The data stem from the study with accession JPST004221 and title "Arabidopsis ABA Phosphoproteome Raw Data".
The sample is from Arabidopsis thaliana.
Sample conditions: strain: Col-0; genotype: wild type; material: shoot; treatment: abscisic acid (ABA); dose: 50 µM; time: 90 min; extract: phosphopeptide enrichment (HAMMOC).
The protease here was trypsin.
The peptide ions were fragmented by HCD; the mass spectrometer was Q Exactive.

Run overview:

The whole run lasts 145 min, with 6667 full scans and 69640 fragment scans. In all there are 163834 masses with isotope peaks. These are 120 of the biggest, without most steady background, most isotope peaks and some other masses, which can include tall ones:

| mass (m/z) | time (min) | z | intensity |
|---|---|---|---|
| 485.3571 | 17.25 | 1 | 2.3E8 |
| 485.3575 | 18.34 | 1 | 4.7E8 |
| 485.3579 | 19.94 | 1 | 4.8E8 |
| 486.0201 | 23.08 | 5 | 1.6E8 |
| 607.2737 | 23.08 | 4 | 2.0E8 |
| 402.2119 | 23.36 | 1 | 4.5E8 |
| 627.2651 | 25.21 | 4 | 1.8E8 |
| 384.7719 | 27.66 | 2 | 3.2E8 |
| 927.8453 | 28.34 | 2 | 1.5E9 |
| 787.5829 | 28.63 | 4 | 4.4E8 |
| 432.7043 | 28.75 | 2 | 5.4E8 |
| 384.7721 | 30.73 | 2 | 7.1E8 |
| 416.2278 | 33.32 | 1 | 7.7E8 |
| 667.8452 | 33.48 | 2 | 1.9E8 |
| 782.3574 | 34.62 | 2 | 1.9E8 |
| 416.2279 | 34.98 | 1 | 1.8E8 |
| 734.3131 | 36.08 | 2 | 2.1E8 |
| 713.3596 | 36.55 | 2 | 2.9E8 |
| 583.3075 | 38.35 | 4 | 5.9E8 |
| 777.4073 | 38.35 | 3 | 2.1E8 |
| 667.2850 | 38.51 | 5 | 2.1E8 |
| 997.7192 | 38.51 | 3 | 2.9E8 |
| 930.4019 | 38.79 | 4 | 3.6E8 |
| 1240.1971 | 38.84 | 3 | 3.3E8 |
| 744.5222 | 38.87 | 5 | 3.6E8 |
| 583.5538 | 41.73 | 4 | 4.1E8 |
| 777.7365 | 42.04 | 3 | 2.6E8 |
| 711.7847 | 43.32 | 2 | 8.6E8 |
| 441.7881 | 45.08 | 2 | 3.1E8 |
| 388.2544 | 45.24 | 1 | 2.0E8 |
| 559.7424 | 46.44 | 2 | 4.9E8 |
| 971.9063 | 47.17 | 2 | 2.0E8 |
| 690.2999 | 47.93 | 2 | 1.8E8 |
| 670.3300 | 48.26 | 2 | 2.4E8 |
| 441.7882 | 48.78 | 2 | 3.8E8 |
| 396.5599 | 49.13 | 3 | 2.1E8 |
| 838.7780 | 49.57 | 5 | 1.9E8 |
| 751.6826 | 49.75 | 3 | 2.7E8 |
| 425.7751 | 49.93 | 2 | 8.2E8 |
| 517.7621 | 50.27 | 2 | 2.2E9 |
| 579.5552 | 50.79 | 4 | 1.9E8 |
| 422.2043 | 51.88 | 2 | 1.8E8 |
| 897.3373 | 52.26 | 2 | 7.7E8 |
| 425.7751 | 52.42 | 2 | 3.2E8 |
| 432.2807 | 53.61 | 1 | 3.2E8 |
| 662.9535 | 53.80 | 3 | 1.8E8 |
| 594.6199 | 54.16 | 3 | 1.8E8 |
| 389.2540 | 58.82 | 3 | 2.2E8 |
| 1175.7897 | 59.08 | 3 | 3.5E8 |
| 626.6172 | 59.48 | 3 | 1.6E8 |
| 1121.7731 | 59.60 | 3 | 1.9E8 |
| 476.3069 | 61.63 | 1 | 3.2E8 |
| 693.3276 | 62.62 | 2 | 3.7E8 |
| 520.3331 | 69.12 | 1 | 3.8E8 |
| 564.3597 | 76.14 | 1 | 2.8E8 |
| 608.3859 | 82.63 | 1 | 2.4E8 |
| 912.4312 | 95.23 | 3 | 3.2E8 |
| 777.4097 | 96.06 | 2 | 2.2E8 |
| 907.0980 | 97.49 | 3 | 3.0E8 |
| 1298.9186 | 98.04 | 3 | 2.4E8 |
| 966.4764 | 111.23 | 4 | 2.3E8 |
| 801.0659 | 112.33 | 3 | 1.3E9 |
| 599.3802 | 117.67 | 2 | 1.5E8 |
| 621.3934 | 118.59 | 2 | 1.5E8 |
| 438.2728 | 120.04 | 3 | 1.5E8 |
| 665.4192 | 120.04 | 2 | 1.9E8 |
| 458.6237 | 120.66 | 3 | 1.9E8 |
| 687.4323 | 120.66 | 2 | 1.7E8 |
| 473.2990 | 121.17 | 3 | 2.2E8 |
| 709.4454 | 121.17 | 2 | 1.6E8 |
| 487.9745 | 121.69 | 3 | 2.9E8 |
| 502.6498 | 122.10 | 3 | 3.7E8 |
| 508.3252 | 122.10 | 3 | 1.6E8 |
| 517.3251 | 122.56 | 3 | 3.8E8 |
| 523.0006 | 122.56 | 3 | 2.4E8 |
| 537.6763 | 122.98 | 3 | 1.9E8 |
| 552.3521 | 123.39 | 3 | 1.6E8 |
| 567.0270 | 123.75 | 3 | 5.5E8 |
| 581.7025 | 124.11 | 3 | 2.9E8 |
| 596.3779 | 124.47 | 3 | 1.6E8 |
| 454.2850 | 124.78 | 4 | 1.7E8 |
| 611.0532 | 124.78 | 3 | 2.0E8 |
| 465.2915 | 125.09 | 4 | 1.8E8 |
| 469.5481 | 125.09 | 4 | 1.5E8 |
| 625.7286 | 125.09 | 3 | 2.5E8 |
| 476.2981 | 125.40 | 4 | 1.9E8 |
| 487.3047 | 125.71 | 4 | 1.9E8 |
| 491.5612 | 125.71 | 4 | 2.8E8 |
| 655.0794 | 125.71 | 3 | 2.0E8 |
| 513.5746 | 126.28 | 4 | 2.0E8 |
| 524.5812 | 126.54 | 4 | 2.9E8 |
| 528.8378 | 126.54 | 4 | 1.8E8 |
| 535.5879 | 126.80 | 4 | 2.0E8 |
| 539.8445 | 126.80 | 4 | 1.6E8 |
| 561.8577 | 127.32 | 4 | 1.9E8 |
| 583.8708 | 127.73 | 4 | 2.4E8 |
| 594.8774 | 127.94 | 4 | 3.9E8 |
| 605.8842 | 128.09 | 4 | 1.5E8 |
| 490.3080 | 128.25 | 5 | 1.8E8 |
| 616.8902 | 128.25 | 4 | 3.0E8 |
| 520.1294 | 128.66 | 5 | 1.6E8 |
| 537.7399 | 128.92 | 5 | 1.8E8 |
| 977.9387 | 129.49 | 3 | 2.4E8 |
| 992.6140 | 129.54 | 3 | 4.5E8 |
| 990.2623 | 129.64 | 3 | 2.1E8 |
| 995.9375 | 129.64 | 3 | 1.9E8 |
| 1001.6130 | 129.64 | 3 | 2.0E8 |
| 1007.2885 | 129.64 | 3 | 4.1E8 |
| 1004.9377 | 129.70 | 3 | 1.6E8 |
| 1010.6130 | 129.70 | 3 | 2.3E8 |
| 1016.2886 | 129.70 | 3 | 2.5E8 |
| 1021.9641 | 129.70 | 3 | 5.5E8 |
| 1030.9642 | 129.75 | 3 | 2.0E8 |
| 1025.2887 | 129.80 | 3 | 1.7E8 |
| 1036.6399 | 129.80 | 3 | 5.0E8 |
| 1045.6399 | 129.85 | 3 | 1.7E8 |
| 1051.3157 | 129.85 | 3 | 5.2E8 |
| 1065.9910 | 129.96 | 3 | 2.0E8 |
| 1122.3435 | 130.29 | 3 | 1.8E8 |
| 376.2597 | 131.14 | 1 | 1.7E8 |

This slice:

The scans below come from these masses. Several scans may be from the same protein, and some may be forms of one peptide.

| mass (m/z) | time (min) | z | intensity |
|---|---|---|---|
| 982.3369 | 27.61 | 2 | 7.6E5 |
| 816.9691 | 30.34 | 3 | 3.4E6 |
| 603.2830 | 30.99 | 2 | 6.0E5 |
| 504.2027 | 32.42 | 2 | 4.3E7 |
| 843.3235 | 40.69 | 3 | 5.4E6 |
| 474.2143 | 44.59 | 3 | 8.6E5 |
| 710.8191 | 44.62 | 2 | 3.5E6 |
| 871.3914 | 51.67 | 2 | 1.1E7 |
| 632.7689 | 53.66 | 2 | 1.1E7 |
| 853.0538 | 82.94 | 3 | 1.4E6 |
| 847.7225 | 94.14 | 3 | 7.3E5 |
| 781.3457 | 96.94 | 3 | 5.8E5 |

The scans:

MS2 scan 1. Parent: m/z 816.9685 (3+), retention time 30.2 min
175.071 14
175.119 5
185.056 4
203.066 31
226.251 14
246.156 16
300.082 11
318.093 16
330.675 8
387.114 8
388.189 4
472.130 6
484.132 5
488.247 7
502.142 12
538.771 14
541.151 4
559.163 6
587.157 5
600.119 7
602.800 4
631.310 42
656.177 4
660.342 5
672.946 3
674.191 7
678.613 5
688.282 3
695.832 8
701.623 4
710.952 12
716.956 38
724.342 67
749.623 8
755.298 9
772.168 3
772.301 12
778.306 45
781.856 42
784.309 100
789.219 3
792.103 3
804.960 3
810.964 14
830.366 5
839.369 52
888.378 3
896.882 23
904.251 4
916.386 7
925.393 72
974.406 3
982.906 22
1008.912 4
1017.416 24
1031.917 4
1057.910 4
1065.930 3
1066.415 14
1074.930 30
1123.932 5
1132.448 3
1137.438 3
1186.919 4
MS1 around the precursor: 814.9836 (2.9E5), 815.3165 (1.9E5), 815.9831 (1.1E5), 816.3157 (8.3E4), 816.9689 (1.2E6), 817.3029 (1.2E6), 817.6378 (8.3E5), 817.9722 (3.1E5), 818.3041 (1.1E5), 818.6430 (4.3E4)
Peaks accounted for:
| m/z | ion |
|---|---|
| 175.12 | y1+ |
| 246.16 | y2+ |
| 660.34 | y5+ |
| 330.68 | y5++ |
| 388.19 | y6++ |
| 488.25 | y8++ |
| 538.77 | y9++ |
| 602.80 | y10++ |
| 631.31 | y11++ |
| 695.83 | y12++ |
| 724.34 | y13++ |
| 781.86 | y14++ |
| 839.37 | y15++ |
| 896.88 | y16++ |
| 925.39 | y17++ |
| 982.91 | y18++ |
| 1066.42 | y19++ |
| 203.07 | b2+ |
| 318.09 | b3+ |
| 600.12 | b5+ |
| 772.17 | b7+ |
| 830.37 | y15-H2O++ |
| 888.38 | y16-NH3++ |
| 916.39 | y17-H2O++ |
| 1017.42 | y19-H3PO4++ |
| 1074.93 | y20-H3PO4++ |
| 1132.45 | y21-H3PO4++ |
| 185.06 | b2-H2O+ |
| 300.08 | b3-H2O+ |
| 387.11 | b4-H3PO4+ |
| 502.14 | b5-H3PO4+ |
| 559.16 | b6-H3PO4+ |
| 674.19 | b7-H3PO4+ |
| 789.22 | b8-H3PO4+ |
| 904.25 | b9-H3PO4+ |
| 175.07 | a2+ |
| 784.31 | precursor-H3PO4+++ |
| 810.96 | precursor-H2O+++ |
Ranking:
  SDDS(ph)DGDDDGEGQTSLDREEAR, probability 99%
Protein: Uncharacterized protein (At3g53630, A0A1I9LRC2)

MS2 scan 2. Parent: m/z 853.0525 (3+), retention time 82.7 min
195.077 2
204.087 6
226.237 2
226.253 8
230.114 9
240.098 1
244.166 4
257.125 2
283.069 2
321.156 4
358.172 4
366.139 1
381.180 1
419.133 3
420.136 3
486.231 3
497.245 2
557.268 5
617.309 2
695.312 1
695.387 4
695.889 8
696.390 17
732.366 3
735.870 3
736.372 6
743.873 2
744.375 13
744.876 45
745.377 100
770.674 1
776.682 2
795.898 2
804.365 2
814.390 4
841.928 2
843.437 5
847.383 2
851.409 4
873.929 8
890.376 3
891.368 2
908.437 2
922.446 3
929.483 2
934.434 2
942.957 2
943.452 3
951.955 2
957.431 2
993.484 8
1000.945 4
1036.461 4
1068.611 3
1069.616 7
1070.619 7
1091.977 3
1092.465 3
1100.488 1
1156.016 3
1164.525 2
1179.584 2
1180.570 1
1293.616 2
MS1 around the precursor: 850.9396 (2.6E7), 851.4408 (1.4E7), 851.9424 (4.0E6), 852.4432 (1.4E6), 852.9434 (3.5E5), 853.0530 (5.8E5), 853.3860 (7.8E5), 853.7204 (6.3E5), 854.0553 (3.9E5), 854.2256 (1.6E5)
Peaks accounted for:
| m/z | ion |
|---|---|
| 381.18 | y3+ |
| 617.31 | y5+ |
| 851.41 | y7+ |
| 922.45 | y8+ |
| 993.48 | y9+ |
| 497.25 | y9++ |
| 1179.58 | y11+ |
| 1293.62 | y12+ |
| 732.37 | y14++ |
| 873.93 | y17++ |
| 957.43 | y18++ |
| 1000.95 | y19++ |
| 1036.46 | y20++ |
| 1100.49 | y21++ |
| 1164.53 | y22++ |
| 776.68 | y22+++ |
| 230.11 | b2+ |
| 358.17 | b3+ |
| 486.23 | b4+ |
| 557.27 | b5+ |
| 929.48 | y9-CH4SO+ |
| 841.93 | y17-CH4SO++ |
| 908.44 | y18-H3PO4++ |
| 951.96 | y19-H3PO4++ |
| 1091.98 | y21-NH3++ |
| 1156.02 | y22-NH3++ |
| 847.38 | precursor-NH3+++ |
Ranking:
  TQQQASS(ph)PGEGLNSVAASFHVM(ox)SK, probability 99%
Protein: Protein CHUP1, chloroplastic (CHUP1, Q9LI74)

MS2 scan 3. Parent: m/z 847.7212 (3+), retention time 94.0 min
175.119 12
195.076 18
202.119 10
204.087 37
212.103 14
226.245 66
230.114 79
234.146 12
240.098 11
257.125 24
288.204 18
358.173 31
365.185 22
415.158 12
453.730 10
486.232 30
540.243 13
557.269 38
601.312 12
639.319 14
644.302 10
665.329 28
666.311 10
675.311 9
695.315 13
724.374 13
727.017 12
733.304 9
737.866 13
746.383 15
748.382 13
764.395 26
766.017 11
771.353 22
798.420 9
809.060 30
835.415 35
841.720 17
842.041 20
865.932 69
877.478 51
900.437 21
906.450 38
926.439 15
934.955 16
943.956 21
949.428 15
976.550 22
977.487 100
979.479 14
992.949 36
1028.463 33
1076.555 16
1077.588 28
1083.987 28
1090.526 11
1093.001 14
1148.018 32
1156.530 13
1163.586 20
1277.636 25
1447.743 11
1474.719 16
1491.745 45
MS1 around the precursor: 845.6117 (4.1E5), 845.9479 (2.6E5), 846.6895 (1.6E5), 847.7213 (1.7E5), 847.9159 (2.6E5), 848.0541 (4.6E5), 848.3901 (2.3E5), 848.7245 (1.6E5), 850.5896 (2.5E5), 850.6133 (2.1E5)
Against scan 2, this peptide measures about 15.99 Da lighter. The peaks in common include scan 2's b2+, b3+, b4+ and b5+. Moved by the same mass: scan 2's y3+ to 365.19, y5+ to 601.31, y7+ to 835.42, y8+ to 906.45, y9+ to 977.49.
Peaks accounted for:
| m/z | ion |
|---|---|
| 234.15 | y2+ |
| 365.19 | y3+ |
| 601.31 | y5+ |
| 748.38 | y6+ |
| 835.42 | y7+ |
| 906.45 | y8+ |
| 453.73 | y8++ |
| 977.49 | y9+ |
| 1076.56 | y10+ |
| 1163.59 | y11+ |
| 1277.64 | y12+ |
| 639.32 | y12++ |
| 1447.74 | y14+ |
| 724.37 | y14++ |
| 865.93 | y17++ |
| 949.43 | y18++ |
| 992.95 | y19++ |
| 1028.46 | y20++ |
| 1156.53 | y22++ |
| 771.35 | y22+++ |
| 230.11 | b2+ |
| 358.17 | b3+ |
| 486.23 | b4+ |
| 557.27 | b5+ |
| 644.30 | b6+ |
| 900.44 | y18-H3PO4++ |
| 943.96 | y19-H3PO4++ |
| 979.48 | y20-H3PO4++ |
| 1083.99 | y21-NH3++ |
| 1148.02 | y22-NH3++ |
| 212.10 | b2-H2O+ |
| 540.24 | b5-NH3+ |
| 202.12 | a2+ |
| 841.72 | precursor-H2O+++ |
| 842.04 | precursor-NH3+++ |
| 257.13 | QQ internal |
Ranking:
  TQQQASS(ph)PGEGLNSVAASFHVMSK, probability 99%
Protein: Protein CHUP1, chloroplastic (CHUP1, Q9LI74)

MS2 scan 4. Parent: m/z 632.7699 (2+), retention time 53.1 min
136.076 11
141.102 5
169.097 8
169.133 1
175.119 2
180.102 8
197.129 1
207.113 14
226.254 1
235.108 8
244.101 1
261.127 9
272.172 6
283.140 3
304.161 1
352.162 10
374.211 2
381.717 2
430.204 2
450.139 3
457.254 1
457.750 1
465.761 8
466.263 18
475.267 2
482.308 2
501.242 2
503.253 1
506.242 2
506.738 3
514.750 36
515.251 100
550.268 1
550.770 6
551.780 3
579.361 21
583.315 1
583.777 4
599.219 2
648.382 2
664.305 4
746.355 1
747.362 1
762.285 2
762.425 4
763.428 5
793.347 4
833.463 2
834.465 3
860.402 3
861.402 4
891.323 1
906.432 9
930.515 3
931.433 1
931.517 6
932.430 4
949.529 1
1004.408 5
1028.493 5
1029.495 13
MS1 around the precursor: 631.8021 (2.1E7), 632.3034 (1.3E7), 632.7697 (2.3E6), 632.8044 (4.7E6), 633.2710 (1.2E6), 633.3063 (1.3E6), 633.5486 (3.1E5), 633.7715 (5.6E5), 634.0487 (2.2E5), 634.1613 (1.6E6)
Peaks accounted for:
| m/z | ion |
|---|---|
| 175.12 | y1+ |
| 304.16 | y2+ |
| 599.22 | y5+ |
| 762.29 | y6+ |
| 891.32 | y7+ |
| 1004.41 | y8+ |
| 261.13 | b2+ |
| 374.21 | b3+ |
| 503.25 | b4+ |
| 430.20 | y4-H3PO4+ |
| 501.24 | y5-H3PO4+ |
| 664.31 | y6-H3PO4+ |
| 793.35 | y7-H3PO4+ |
| 906.43 | y8-H3PO4+ |
| 197.13 | b2-CH4SO+ |
| 583.78 | precursor-H3PO4++ |
| 136.08 | immonium Y |
Ranking:
  LM(ox)LEYAGS(ph)ER, probability 99%
Protein: Protein CHUP1, chloroplastic (CHUP1, Q9LI74)

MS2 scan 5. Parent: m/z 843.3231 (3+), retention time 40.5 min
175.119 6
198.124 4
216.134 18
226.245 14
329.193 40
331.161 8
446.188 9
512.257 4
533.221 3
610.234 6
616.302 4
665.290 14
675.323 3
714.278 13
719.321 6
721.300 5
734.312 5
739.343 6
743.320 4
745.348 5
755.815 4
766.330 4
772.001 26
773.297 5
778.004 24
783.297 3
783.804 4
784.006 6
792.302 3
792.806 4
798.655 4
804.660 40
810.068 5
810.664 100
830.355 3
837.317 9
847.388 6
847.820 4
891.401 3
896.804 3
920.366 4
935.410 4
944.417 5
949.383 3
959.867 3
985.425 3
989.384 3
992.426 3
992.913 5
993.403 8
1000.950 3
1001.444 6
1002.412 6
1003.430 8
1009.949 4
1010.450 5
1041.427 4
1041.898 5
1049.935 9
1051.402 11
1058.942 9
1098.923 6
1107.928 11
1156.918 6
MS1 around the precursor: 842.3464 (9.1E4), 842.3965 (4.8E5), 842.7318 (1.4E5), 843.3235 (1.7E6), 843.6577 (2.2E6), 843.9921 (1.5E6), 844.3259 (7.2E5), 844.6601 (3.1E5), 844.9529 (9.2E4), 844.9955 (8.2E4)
Peaks accounted for:
| m/z | ion |
|---|---|
| 175.12 | y1+ |
| 329.19 | y3+ |
| 610.23 | y6+ |
| 773.30 | y7+ |
| 920.37 | y8+ |
| 714.28 | y12++ |
| 1041.90 | y18++ |
| 1156.92 | y20++ |
| 216.13 | b2+ |
| 331.16 | b3+ |
| 446.19 | b4+ |
| 533.22 | b5+ |
| 719.32 | b7+ |
| 721.30 | b13++ |
| 959.87 | b16++ |
| 512.26 | y6-H3PO4+ |
| 675.32 | y7-H3PO4+ |
| 989.38 | y9-H3PO4+ |
| 665.29 | y12-H3PO4++ |
| 792.30 | y14-H3PO4++ |
| 896.80 | y15-NH3++ |
| 949.38 | y17-H3PO4++ |
| 1107.93 | y20-H3PO4++ |
| 198.12 | b2-H2O+ |
| 830.36 | b8-NH3+ |
| 1003.43 | b10-H3PO4+ |
| 755.82 | b14-H3PO4++ |
| 1051.40 | b19-H3PO4++ |
| 810.66 | precursor-H3PO4+++ |
| 837.32 | precursor-H2O+++ |
| 792.81 | y14-H3PO4++ 13C |
Ranking:
  SKDDSSVQSS(ph)PSRS(ph)FYGGS(ph)PGR, probability 80%
  SKDDSSVQS(ph)SPSRS(ph)FYGGS(ph)PGR, probability 10%
  SKDDSSVQSS(ph)PS(ph)RSFYGGS(ph)PGR, probability 10%
The doubt is over which residue is modified.
Protein: Protein CHUP1, chloroplastic (CHUP1, Q9LI74)

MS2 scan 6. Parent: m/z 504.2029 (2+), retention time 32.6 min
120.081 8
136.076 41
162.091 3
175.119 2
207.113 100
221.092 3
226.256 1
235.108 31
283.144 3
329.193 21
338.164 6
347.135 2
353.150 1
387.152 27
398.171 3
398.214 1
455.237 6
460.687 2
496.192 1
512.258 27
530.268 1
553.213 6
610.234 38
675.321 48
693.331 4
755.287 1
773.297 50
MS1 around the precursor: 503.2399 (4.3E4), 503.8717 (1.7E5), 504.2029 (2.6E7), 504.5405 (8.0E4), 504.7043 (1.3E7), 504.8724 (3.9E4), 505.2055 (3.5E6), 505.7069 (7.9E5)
Peaks accounted for:
| m/z | ion |
|---|---|
| 175.12 | y1+ |
| 329.19 | y3+ |
| 496.19 | y4+ |
| 553.21 | y5+ |
| 610.23 | y6+ |
| 773.30 | y7+ |
| 387.15 | y7++ |
| 460.69 | y8++ |
| 235.11 | b2+ |
| 398.17 | b3+ |
| 398.21 | y4-H3PO4+ |
| 455.24 | y5-H3PO4+ |
| 512.26 | y6-H3PO4+ |
| 675.32 | y7-H3PO4+ |
| 755.29 | y7-H2O+ |
| 338.16 | y7-H3PO4++ |
| 207.11 | a2+ |
| 221.09 | YG internal |
| 120.08 | immonium F |
| 136.08 | immonium Y |
Ranking:
  SFYGGS(ph)PGR, probability 99%
Protein: Protein CHUP1, chloroplastic (CHUP1, Q9LI74)

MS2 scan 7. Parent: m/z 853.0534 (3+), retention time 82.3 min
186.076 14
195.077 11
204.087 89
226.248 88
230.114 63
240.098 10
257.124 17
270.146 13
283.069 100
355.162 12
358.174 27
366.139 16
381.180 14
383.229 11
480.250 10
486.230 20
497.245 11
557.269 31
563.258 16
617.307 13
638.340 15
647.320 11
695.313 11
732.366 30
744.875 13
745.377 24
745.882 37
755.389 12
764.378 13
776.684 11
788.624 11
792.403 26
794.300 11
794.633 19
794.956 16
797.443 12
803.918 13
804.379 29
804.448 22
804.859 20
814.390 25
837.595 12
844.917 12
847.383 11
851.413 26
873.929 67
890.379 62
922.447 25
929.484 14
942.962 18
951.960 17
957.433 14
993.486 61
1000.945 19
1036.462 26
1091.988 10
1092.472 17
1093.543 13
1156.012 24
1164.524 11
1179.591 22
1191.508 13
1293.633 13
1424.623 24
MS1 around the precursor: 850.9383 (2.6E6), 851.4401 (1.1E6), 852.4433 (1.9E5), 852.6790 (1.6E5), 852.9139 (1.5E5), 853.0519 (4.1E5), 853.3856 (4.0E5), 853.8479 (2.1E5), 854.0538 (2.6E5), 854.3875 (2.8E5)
Same precursor as scan 2 and at about the same time. Shared peaks include that scan's y12+, y14++, y17++, y18++, y19++, y20++, y22++ and y22+++.
Peaks accounted for:
| m/z | ion |
|---|---|
| 381.18 | y3+ |
| 480.25 | y4+ |
| 617.31 | y5+ |
| 764.38 | y6+ |
| 851.41 | y7+ |
| 922.45 | y8+ |
| 993.49 | y9+ |
| 497.25 | y9++ |
| 1179.59 | y11+ |
| 1293.63 | y12+ |
| 647.32 | y12++ |
| 732.37 | y14++ |
| 873.93 | y17++ |
| 957.43 | y18++ |
| 1000.95 | y19++ |
| 1036.46 | y20++ |
| 1164.52 | y22++ |
| 776.68 | y22+++ |
| 230.11 | b2+ |
| 358.17 | b3+ |
| 486.23 | b4+ |
| 557.27 | b5+ |
| 929.48 | y9-CH4SO+ |
| 951.96 | y19-H3PO4++ |
| 1091.99 | y21-NH3++ |
| 1156.01 | y22-NH3++ |
| 847.38 | precursor-NH3+++ |
Ranking:
  TQQQASS(ph)PGEGLNSVAASFHVM(ox)SK, probability 95%
Protein: Protein CHUP1, chloroplastic (CHUP1, Q9LI74)

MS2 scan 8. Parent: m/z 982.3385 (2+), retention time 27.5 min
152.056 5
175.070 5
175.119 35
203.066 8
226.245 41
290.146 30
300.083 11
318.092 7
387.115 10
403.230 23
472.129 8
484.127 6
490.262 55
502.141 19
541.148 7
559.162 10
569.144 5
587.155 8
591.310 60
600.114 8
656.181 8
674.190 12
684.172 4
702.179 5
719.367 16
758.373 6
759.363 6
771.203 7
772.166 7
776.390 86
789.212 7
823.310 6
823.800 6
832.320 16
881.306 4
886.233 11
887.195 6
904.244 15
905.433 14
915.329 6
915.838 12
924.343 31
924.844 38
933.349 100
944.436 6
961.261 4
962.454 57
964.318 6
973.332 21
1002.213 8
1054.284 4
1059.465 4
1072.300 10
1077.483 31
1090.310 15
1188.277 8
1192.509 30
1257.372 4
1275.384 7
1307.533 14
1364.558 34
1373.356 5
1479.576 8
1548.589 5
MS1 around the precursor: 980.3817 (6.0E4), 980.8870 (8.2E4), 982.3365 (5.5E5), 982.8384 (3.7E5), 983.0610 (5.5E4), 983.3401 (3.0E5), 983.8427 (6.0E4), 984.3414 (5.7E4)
Relative to scan 1, this peptide measures about 485.22 Da lighter. Shared peaks include that scan's b2+, b3+, b5+, b7+ and y1+. Shifted by that mass, divided by the ion's charge: scan 1's y19++ to 823.80 (y15++ here).
Peaks accounted for:
| m/z | ion |
|---|---|
| 175.12 | y1+ |
| 290.15 | y2+ |
| 403.23 | y3+ |
| 490.26 | y4+ |
| 591.31 | y5+ |
| 719.37 | y6+ |
| 776.39 | y7+ |
| 905.43 | y8+ |
| 962.45 | y9+ |
| 1077.48 | y10+ |
| 1192.51 | y11+ |
| 1307.53 | y12+ |
| 1364.56 | y13+ |
| 1479.58 | y14+ |
| 823.80 | y15++ |
| 881.31 | y16++ |
| 203.07 | b2+ |
| 318.09 | b3+ |
| 600.11 | b5+ |
| 772.17 | b7+ |
| 887.20 | b8+ |
| 1002.21 | b9+ |
| 1188.28 | b11+ |
| 1373.36 | b13+ |
| 758.37 | y7-H2O+ |
| 759.36 | y7-NH3+ |
| 944.44 | y9-H2O+ |
| 1059.47 | y10-H2O+ |
| 832.32 | y16-H3PO4++ |
| 300.08 | b3-H2O+ |
| 387.12 | b4-H3PO4+ |
| 502.14 | b5-H3PO4+ |
| 559.16 | b6-H3PO4+ |
| 674.19 | b7-H3PO4+ |
| 789.21 | b8-H3PO4+ |
| 904.24 | b9-H3PO4+ |
| 961.26 | b10-H3PO4+ |
| 1090.31 | b11-H3PO4+ |
| 1275.38 | b13-H3PO4+ |
| 175.07 | a2+ |
| 933.35 | precursor-H3PO4++ |
| 973.33 | precursor-H2O++ |
Ranking:
  SDDS(ph)DGDDDGEGQTSLDR, probability 99%
Protein: Uncharacterized protein (At3g53630, A0A1I9LRC2)

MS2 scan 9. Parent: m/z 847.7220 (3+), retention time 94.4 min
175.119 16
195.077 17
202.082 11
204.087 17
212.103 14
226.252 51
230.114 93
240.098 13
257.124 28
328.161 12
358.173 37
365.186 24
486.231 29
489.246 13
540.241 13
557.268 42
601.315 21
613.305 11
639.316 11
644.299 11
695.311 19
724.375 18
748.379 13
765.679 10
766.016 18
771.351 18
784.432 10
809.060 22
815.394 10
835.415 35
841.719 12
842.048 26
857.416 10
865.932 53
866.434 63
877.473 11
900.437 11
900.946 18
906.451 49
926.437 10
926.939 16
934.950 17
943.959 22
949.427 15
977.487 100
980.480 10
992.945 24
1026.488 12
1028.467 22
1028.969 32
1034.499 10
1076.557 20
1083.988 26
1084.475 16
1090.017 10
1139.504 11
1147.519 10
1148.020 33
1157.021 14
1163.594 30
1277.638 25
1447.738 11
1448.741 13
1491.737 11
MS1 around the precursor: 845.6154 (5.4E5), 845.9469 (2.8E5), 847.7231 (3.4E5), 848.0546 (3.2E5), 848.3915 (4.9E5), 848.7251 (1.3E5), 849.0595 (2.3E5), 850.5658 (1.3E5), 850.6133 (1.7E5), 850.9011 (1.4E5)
Same precursor as scan 3 and at about the same time. Shared peaks include that scan's y12++, y14+, y14++, y17++, y18++, y19++, y20++ and y22+++.
Peaks accounted for:
| m/z | ion |
|---|---|
| 365.19 | y3+ |
| 601.32 | y5+ |
| 748.38 | y6+ |
| 835.42 | y7+ |
| 906.45 | y8+ |
| 977.49 | y9+ |
| 489.25 | y9++ |
| 1076.56 | y10+ |
| 1163.59 | y11+ |
| 1277.64 | y12+ |
| 639.32 | y12++ |
| 1447.74 | y14+ |
| 724.38 | y14++ |
| 865.93 | y17++ |
| 949.43 | y18++ |
| 992.95 | y19++ |
| 1028.47 | y20++ |
| 771.35 | y22+++ |
| 230.11 | b2+ |
| 358.17 | b3+ |
| 486.23 | b4+ |
| 557.27 | b5+ |
| 644.30 | b6+ |
| 857.42 | y17-NH3++ |
| 900.44 | y18-H3PO4++ |
| 943.96 | y19-H3PO4++ |
| 1083.99 | y21-NH3++ |
| 1147.52 | y22-H2O++ |
| 1148.02 | y22-NH3++ |
| 212.10 | b2-H2O+ |
| 540.24 | b5-NH3+ |
| 841.72 | precursor-H2O+++ |
| 842.05 | precursor-NH3+++ |
| 202.08 | NS internal |
| 257.12 | QQ internal |
| 328.16 | QQA internal |
| 866.43 | y17++ 13C |
| 900.95 | y18-H3PO4++ 13C |
| 1028.97 | y20++ 13C |
| 1448.74 | y14+ 13C |
Ranking:
  TQQQASS(ph)PGEGLNSVAASFHVMSK, probability 99%
Protein: Protein CHUP1, chloroplastic (CHUP1, Q9LI74)

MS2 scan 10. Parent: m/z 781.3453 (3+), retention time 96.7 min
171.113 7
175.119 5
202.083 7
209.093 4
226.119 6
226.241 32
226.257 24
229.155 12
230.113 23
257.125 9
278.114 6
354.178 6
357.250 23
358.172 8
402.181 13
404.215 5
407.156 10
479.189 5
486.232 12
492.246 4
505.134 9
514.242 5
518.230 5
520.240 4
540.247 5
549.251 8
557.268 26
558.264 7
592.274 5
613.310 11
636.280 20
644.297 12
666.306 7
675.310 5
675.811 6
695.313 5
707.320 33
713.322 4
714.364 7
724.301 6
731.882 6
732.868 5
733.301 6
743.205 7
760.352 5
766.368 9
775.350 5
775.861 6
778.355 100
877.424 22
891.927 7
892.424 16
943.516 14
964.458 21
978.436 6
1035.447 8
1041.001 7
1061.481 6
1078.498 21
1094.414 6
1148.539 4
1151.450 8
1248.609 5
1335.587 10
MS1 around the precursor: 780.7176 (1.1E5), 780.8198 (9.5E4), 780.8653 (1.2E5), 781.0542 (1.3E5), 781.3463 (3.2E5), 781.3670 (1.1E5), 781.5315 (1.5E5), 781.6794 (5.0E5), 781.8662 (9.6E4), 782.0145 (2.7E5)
Against scan 2, this peptide measures about 215.12 Da lighter. Shared peaks include that scan's b2+, b3+, b4+ and b5+. Shifted by that mass: scan 2's y5+ to 402.18 (y3+ here), y7+ to 636.28 (y5+ here), y8+ to 707.32 (y6+ here), y9+ to 778.36 (y7+ here), y11+ to 964.46 (y9+ here).
Peaks accounted for:
| m/z | ion |
|---|---|
| 402.18 | y3+ |
| 549.25 | y4+ |
| 636.28 | y5+ |
| 707.32 | y6+ |
| 778.36 | y7+ |
| 877.42 | y8+ |
| 964.46 | y9+ |
| 1078.50 | y10+ |
| 1248.61 | y12+ |
| 766.37 | y15++ |
| 230.11 | b2+ |
| 358.17 | b3+ |
| 486.23 | b4+ |
| 557.27 | b5+ |
| 644.30 | b6+ |
| 1094.41 | b10+ |
| 1151.45 | b11+ |
| 760.35 | y7-H2O+ |
| 1061.48 | y10-NH3+ |
| 540.25 | b5-NH3+ |
| 713.32 | b7-H3PO4+ |
| 171.11 | GL internal |
| 202.08 | NS internal |
| 257.13 | QQ internal |
Ranking:
  TQQQASS(ph)PGEGLNSVAASFHVM(ox), probability 95%
Protein: Protein CHUP1, chloroplastic (CHUP1, Q9LI74)

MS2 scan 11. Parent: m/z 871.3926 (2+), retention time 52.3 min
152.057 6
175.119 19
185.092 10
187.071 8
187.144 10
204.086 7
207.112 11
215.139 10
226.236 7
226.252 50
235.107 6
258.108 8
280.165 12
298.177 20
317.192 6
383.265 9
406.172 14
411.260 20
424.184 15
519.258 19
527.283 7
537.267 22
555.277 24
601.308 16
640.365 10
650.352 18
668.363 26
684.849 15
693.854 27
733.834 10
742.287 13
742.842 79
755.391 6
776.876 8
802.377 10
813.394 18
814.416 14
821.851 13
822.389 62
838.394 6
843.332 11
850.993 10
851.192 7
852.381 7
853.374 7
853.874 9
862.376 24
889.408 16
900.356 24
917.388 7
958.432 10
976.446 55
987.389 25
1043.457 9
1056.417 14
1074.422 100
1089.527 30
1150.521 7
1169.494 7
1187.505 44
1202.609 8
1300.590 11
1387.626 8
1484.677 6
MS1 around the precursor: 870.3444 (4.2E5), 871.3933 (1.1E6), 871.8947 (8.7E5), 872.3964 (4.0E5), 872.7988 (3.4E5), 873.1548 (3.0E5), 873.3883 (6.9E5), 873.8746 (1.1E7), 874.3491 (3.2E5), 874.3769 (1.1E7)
Peaks accounted for:
| m/z | ion |
|---|---|
| 175.12 | y1+ |
| 317.19 | y3+ |
| 742.29 | y7+ |
| 843.33 | y8+ |
| 900.36 | y9+ |
| 987.39 | y10+ |
| 1074.42 | y11+ |
| 1187.51 | y12+ |
| 1300.59 | y13+ |
| 1387.63 | y14+ |
| 1484.68 | y15+ |
| 742.84 | y15++ |
| 187.07 | b2+ |
| 258.11 | b3+ |
| 555.28 | b6+ |
| 668.36 | b7+ |
| 755.39 | b8+ |
| 802.38 | y9-H3PO4+ |
| 889.41 | y10-H3PO4+ |
| 976.45 | y11-H3PO4+ |
| 1056.42 | y11-H2O+ |
| 1089.53 | y12-H3PO4+ |
| 1169.49 | y12-H2O+ |
| 1202.61 | y13-H3PO4+ |
| 693.85 | y15-H3PO4++ |
| 733.83 | y15-H2O++ |
| 424.18 | b5-H2O+ |
| 537.27 | b6-H2O+ |
| 650.35 | b7-H2O+ |
| 527.28 | a6+ |
| 640.37 | a7+ |
| 185.09 | PS internal |
| 280.17 | PSL-H2O internal |
| 298.18 | PSL internal |
| 411.26 | PSLI internal |
Ranking:
  EGAPSLISSGTGNSS(ph)AAR, probability 60%
  EGAPSLISSGTGNS(ph)SAAR, probability 35%
The doubt is over which residue is modified.
Protein: Protein CHUP1, chloroplastic (CHUP1, Q9LI74)

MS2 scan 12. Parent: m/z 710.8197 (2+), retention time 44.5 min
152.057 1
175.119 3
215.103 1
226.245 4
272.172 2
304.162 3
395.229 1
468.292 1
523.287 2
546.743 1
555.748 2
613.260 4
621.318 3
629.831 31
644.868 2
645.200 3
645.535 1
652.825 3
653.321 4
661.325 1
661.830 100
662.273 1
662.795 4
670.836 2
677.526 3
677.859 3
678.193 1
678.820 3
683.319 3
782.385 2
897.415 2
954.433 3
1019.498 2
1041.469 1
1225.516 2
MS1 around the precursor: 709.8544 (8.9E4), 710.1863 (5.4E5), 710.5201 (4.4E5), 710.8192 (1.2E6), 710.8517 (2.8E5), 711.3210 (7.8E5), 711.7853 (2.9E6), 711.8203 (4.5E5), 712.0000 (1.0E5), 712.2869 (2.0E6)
Peaks accounted for:
| m/z | ion |
|---|---|
| 175.12 | y1+ |
| 304.16 | y2+ |
| 1019.50 | b9-H3PO4+ |
| 661.83 | precursor-H3PO4++ |
| 678.82 | precursor-CH4SO++ |
Ranking:
  RLM(ox)LEYAGS(ph)ER, probability 55%
Protein: Protein CHUP1, chloroplastic (CHUP1, Q9LI74), if the peptide is right

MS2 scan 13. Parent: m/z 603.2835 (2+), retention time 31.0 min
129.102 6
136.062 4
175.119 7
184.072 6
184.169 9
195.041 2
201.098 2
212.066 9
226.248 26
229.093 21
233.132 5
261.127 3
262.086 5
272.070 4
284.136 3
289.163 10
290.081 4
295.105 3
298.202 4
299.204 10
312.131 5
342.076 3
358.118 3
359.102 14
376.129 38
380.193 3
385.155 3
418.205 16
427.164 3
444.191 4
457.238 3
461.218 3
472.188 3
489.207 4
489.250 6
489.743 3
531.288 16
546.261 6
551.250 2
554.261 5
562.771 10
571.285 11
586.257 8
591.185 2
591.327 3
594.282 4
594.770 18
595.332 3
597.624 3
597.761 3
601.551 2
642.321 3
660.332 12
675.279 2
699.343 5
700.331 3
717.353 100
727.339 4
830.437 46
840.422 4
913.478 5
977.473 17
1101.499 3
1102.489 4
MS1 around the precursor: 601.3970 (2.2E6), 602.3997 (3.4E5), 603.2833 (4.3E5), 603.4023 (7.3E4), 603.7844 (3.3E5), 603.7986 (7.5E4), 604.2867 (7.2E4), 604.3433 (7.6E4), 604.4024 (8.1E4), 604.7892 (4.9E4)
Peaks accounted for:
| m/z | ion |
|---|---|
| 175.12 | y1+ |
| 289.16 | y2+ |
| 418.21 | y3+ |
| 531.29 | y4+ |
| 660.33 | y5+ |
| 717.35 | y6+ |
| 830.44 | y7+ |
| 977.47 | y8+ |
| 546.26 | y9++ |
| 229.09 | b2+ |
| 376.13 | b3+ |
| 675.28 | b6+ |
| 642.32 | y5-H2O+ |
| 699.34 | y6-H2O+ |
| 700.33 | y6-NH3+ |
| 913.48 | y8-CH4SO+ |
| 212.07 | b2-NH3+ |
| 312.13 | b3-CH4SO+ |
| 358.12 | b3-H2O+ |
| 359.10 | b3-NH3+ |
| 472.19 | b4-NH3+ |
| 201.10 | a2+ |
| 571.29 | precursor-CH4SO++ |
| 594.28 | precursor-H2O++ |
| 594.77 | precursor-NH3++ |
| 233.13 | M(ox)I-CO internal |
| 261.13 | M(ox)I internal |
| 262.09 | NM(ox) internal |
Ranking:
  NNM(ox)IGEIENR, probability 99%
Protein: Protein CHUP1, chloroplastic (CHUP1, Q9LI74)

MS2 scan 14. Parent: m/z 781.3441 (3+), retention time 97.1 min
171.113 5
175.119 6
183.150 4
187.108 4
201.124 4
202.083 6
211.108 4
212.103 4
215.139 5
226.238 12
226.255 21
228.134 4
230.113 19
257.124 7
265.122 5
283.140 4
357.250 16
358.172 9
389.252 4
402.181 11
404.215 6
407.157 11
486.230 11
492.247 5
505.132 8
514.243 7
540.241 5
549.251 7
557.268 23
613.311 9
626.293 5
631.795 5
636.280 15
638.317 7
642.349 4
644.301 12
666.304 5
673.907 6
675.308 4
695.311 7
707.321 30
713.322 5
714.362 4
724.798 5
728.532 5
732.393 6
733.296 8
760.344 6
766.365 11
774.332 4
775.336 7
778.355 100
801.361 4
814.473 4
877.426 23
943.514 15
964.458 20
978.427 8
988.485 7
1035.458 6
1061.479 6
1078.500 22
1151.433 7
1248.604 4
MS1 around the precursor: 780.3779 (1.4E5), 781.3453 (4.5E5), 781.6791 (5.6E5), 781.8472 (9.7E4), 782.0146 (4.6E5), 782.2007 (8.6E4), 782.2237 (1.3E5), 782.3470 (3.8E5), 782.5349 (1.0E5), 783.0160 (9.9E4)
The same precursor as scan 10 and at about the same time. Recurring here: scan 10's y5+, y6+, y7+, y8+, y9+, y10+, y12+ and y15++.
Peaks accounted for:
| m/z | ion |
|---|---|
| 265.12 | y2+ |
| 402.18 | y3+ |
| 549.25 | y4+ |
| 636.28 | y5+ |
| 707.32 | y6+ |
| 778.36 | y7+ |
| 877.43 | y8+ |
| 964.46 | y9+ |
| 1078.50 | y10+ |
| 1248.60 | y12+ |
| 766.37 | y15++ |
| 230.11 | b2+ |
| 358.17 | b3+ |
| 486.23 | b4+ |
| 557.27 | b5+ |
| 644.30 | b6+ |
| 1151.43 | b11+ |
| 201.12 | y2-CH4SO+ |
| 714.36 | y7-CH4SO+ |
| 760.34 | y7-H2O+ |
| 1061.48 | y10-NH3+ |
| 212.10 | b2-H2O+ |
| 540.24 | b5-NH3+ |
| 626.29 | b6-H2O+ |
| 713.32 | b7-H3PO4+ |
| 775.34 | precursor-H2O+++ |
| 171.11 | GL internal |
| 187.11 | SV internal |
| 202.08 | NS internal |
| 228.13 | LN internal |
| 257.12 | QQ internal |
Ranking:
  TQQQASS(ph)PGEGLNSVAASFHVM(ox), probability 95%
Protein: Protein CHUP1, chloroplastic (CHUP1, Q9LI74)

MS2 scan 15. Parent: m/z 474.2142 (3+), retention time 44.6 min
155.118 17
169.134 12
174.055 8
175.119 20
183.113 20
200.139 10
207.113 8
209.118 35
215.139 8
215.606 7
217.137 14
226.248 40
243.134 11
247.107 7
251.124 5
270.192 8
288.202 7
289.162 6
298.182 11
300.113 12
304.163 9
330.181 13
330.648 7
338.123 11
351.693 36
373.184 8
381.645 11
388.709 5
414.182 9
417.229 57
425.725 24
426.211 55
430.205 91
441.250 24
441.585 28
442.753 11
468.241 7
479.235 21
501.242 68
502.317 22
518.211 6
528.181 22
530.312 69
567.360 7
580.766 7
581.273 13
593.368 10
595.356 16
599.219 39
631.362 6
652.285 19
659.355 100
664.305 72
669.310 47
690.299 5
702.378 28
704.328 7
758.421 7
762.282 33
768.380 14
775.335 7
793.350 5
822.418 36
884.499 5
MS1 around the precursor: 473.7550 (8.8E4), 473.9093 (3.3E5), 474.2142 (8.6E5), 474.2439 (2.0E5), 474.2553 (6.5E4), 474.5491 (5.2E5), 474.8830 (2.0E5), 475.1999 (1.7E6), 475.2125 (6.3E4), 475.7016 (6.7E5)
Compared with scan 4, the neutral mass is about 156.10 Da heavier. Shared peaks include that scan's y1+, y2+, y5+ and y6+. Shifted by that mass: scan 4's b2+ to 417.23 (b3+ here), b3+ to 530.31 (b4+ here), b4+ to 659.36 (b5+ here).
Peaks accounted for:
| m/z | ion |
|---|---|
| 175.12 | y1+ |
| 304.16 | y2+ |
| 528.18 | y4+ |
| 599.22 | y5+ |
| 300.11 | y5++ |
| 762.28 | y6+ |
| 381.65 | y6++ |
| 270.19 | b2+ |
| 417.23 | b3+ |
| 209.12 | b3++ |
| 530.31 | b4+ |
| 659.36 | b5+ |
| 330.18 | b5++ |
| 822.42 | b6+ |
| 373.18 | y3-H3PO4+ |
| 430.21 | y4-H3PO4+ |
| 215.61 | y4-H3PO4++ |
| 501.24 | y5-H3PO4+ |
| 251.12 | y5-H3PO4++ |
| 664.31 | y6-H3PO4+ |
| 793.35 | y7-H3PO4+ |
| 595.36 | b5-CH4SO+ |
| 758.42 | b6-CH4SO+ |
| 502.32 | a4+ |
| 631.36 | a5+ |
| 215.14 | LE-CO internal |
| 243.13 | LE internal |
Ranking:
  RLM(ox)LEYAGS(ph)ER, probability 99%
Protein: Protein CHUP1, chloroplastic (CHUP1, Q9LI74)

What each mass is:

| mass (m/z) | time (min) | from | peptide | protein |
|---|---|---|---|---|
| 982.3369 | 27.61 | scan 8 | SDDS(ph)DGDDDGEGQTSLDR | Uncharacterized protein (A0A1I9LRC2) |
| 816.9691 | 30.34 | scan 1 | SDDS(ph)DGDDDGEGQTSLDREEAR | Uncharacterized protein (A0A1I9LRC2) |
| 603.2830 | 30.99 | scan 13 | NNM(ox)IGEIENR | CHUP1 |
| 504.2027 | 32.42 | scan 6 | SFYGGS(ph)PGR | CHUP1 |
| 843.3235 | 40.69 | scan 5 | SKDDSSVQSS(ph)PSRS(ph)FYGGS(ph)PGR (site uncertain) | CHUP1 |
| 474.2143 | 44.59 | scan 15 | RLM(ox)LEYAGS(ph)ER | CHUP1 |
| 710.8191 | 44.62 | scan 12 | RLM(ox)LEYAGS(ph)ER (uncertain) | CHUP1, if the peptide is right |
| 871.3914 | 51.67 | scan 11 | EGAPSLISSGTGNSS(ph)AAR (site uncertain) | CHUP1 |
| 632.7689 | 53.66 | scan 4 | LM(ox)LEYAGS(ph)ER | CHUP1 |
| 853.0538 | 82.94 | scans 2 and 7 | TQQQASS(ph)PGEGLNSVAASFHVM(ox)SK | CHUP1 |
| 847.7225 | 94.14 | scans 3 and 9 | TQQQASS(ph)PGEGLNSVAASFHVMSK | CHUP1 |
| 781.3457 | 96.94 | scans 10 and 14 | TQQQASS(ph)PGEGLNSVAASFHVM(ox) | CHUP1 |

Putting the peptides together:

- Scans 1 and 8: 2 peptides of Uncharacterized protein (At3g53630, A0A1I9LRC2). These scans cover residues 43-64 of its 226 residues.
- Scans 2, 3, 4, 5, 6, 7, 9, 10, 11, 13, 14 and 15: 8 peptides of Protein CHUP1, chloroplastic (CHUP1, Q9LI74). These scans cover residues 391-401, 454-475, 525-548 and 739-766 of its 1004 residues. Scan 12 may belong here too.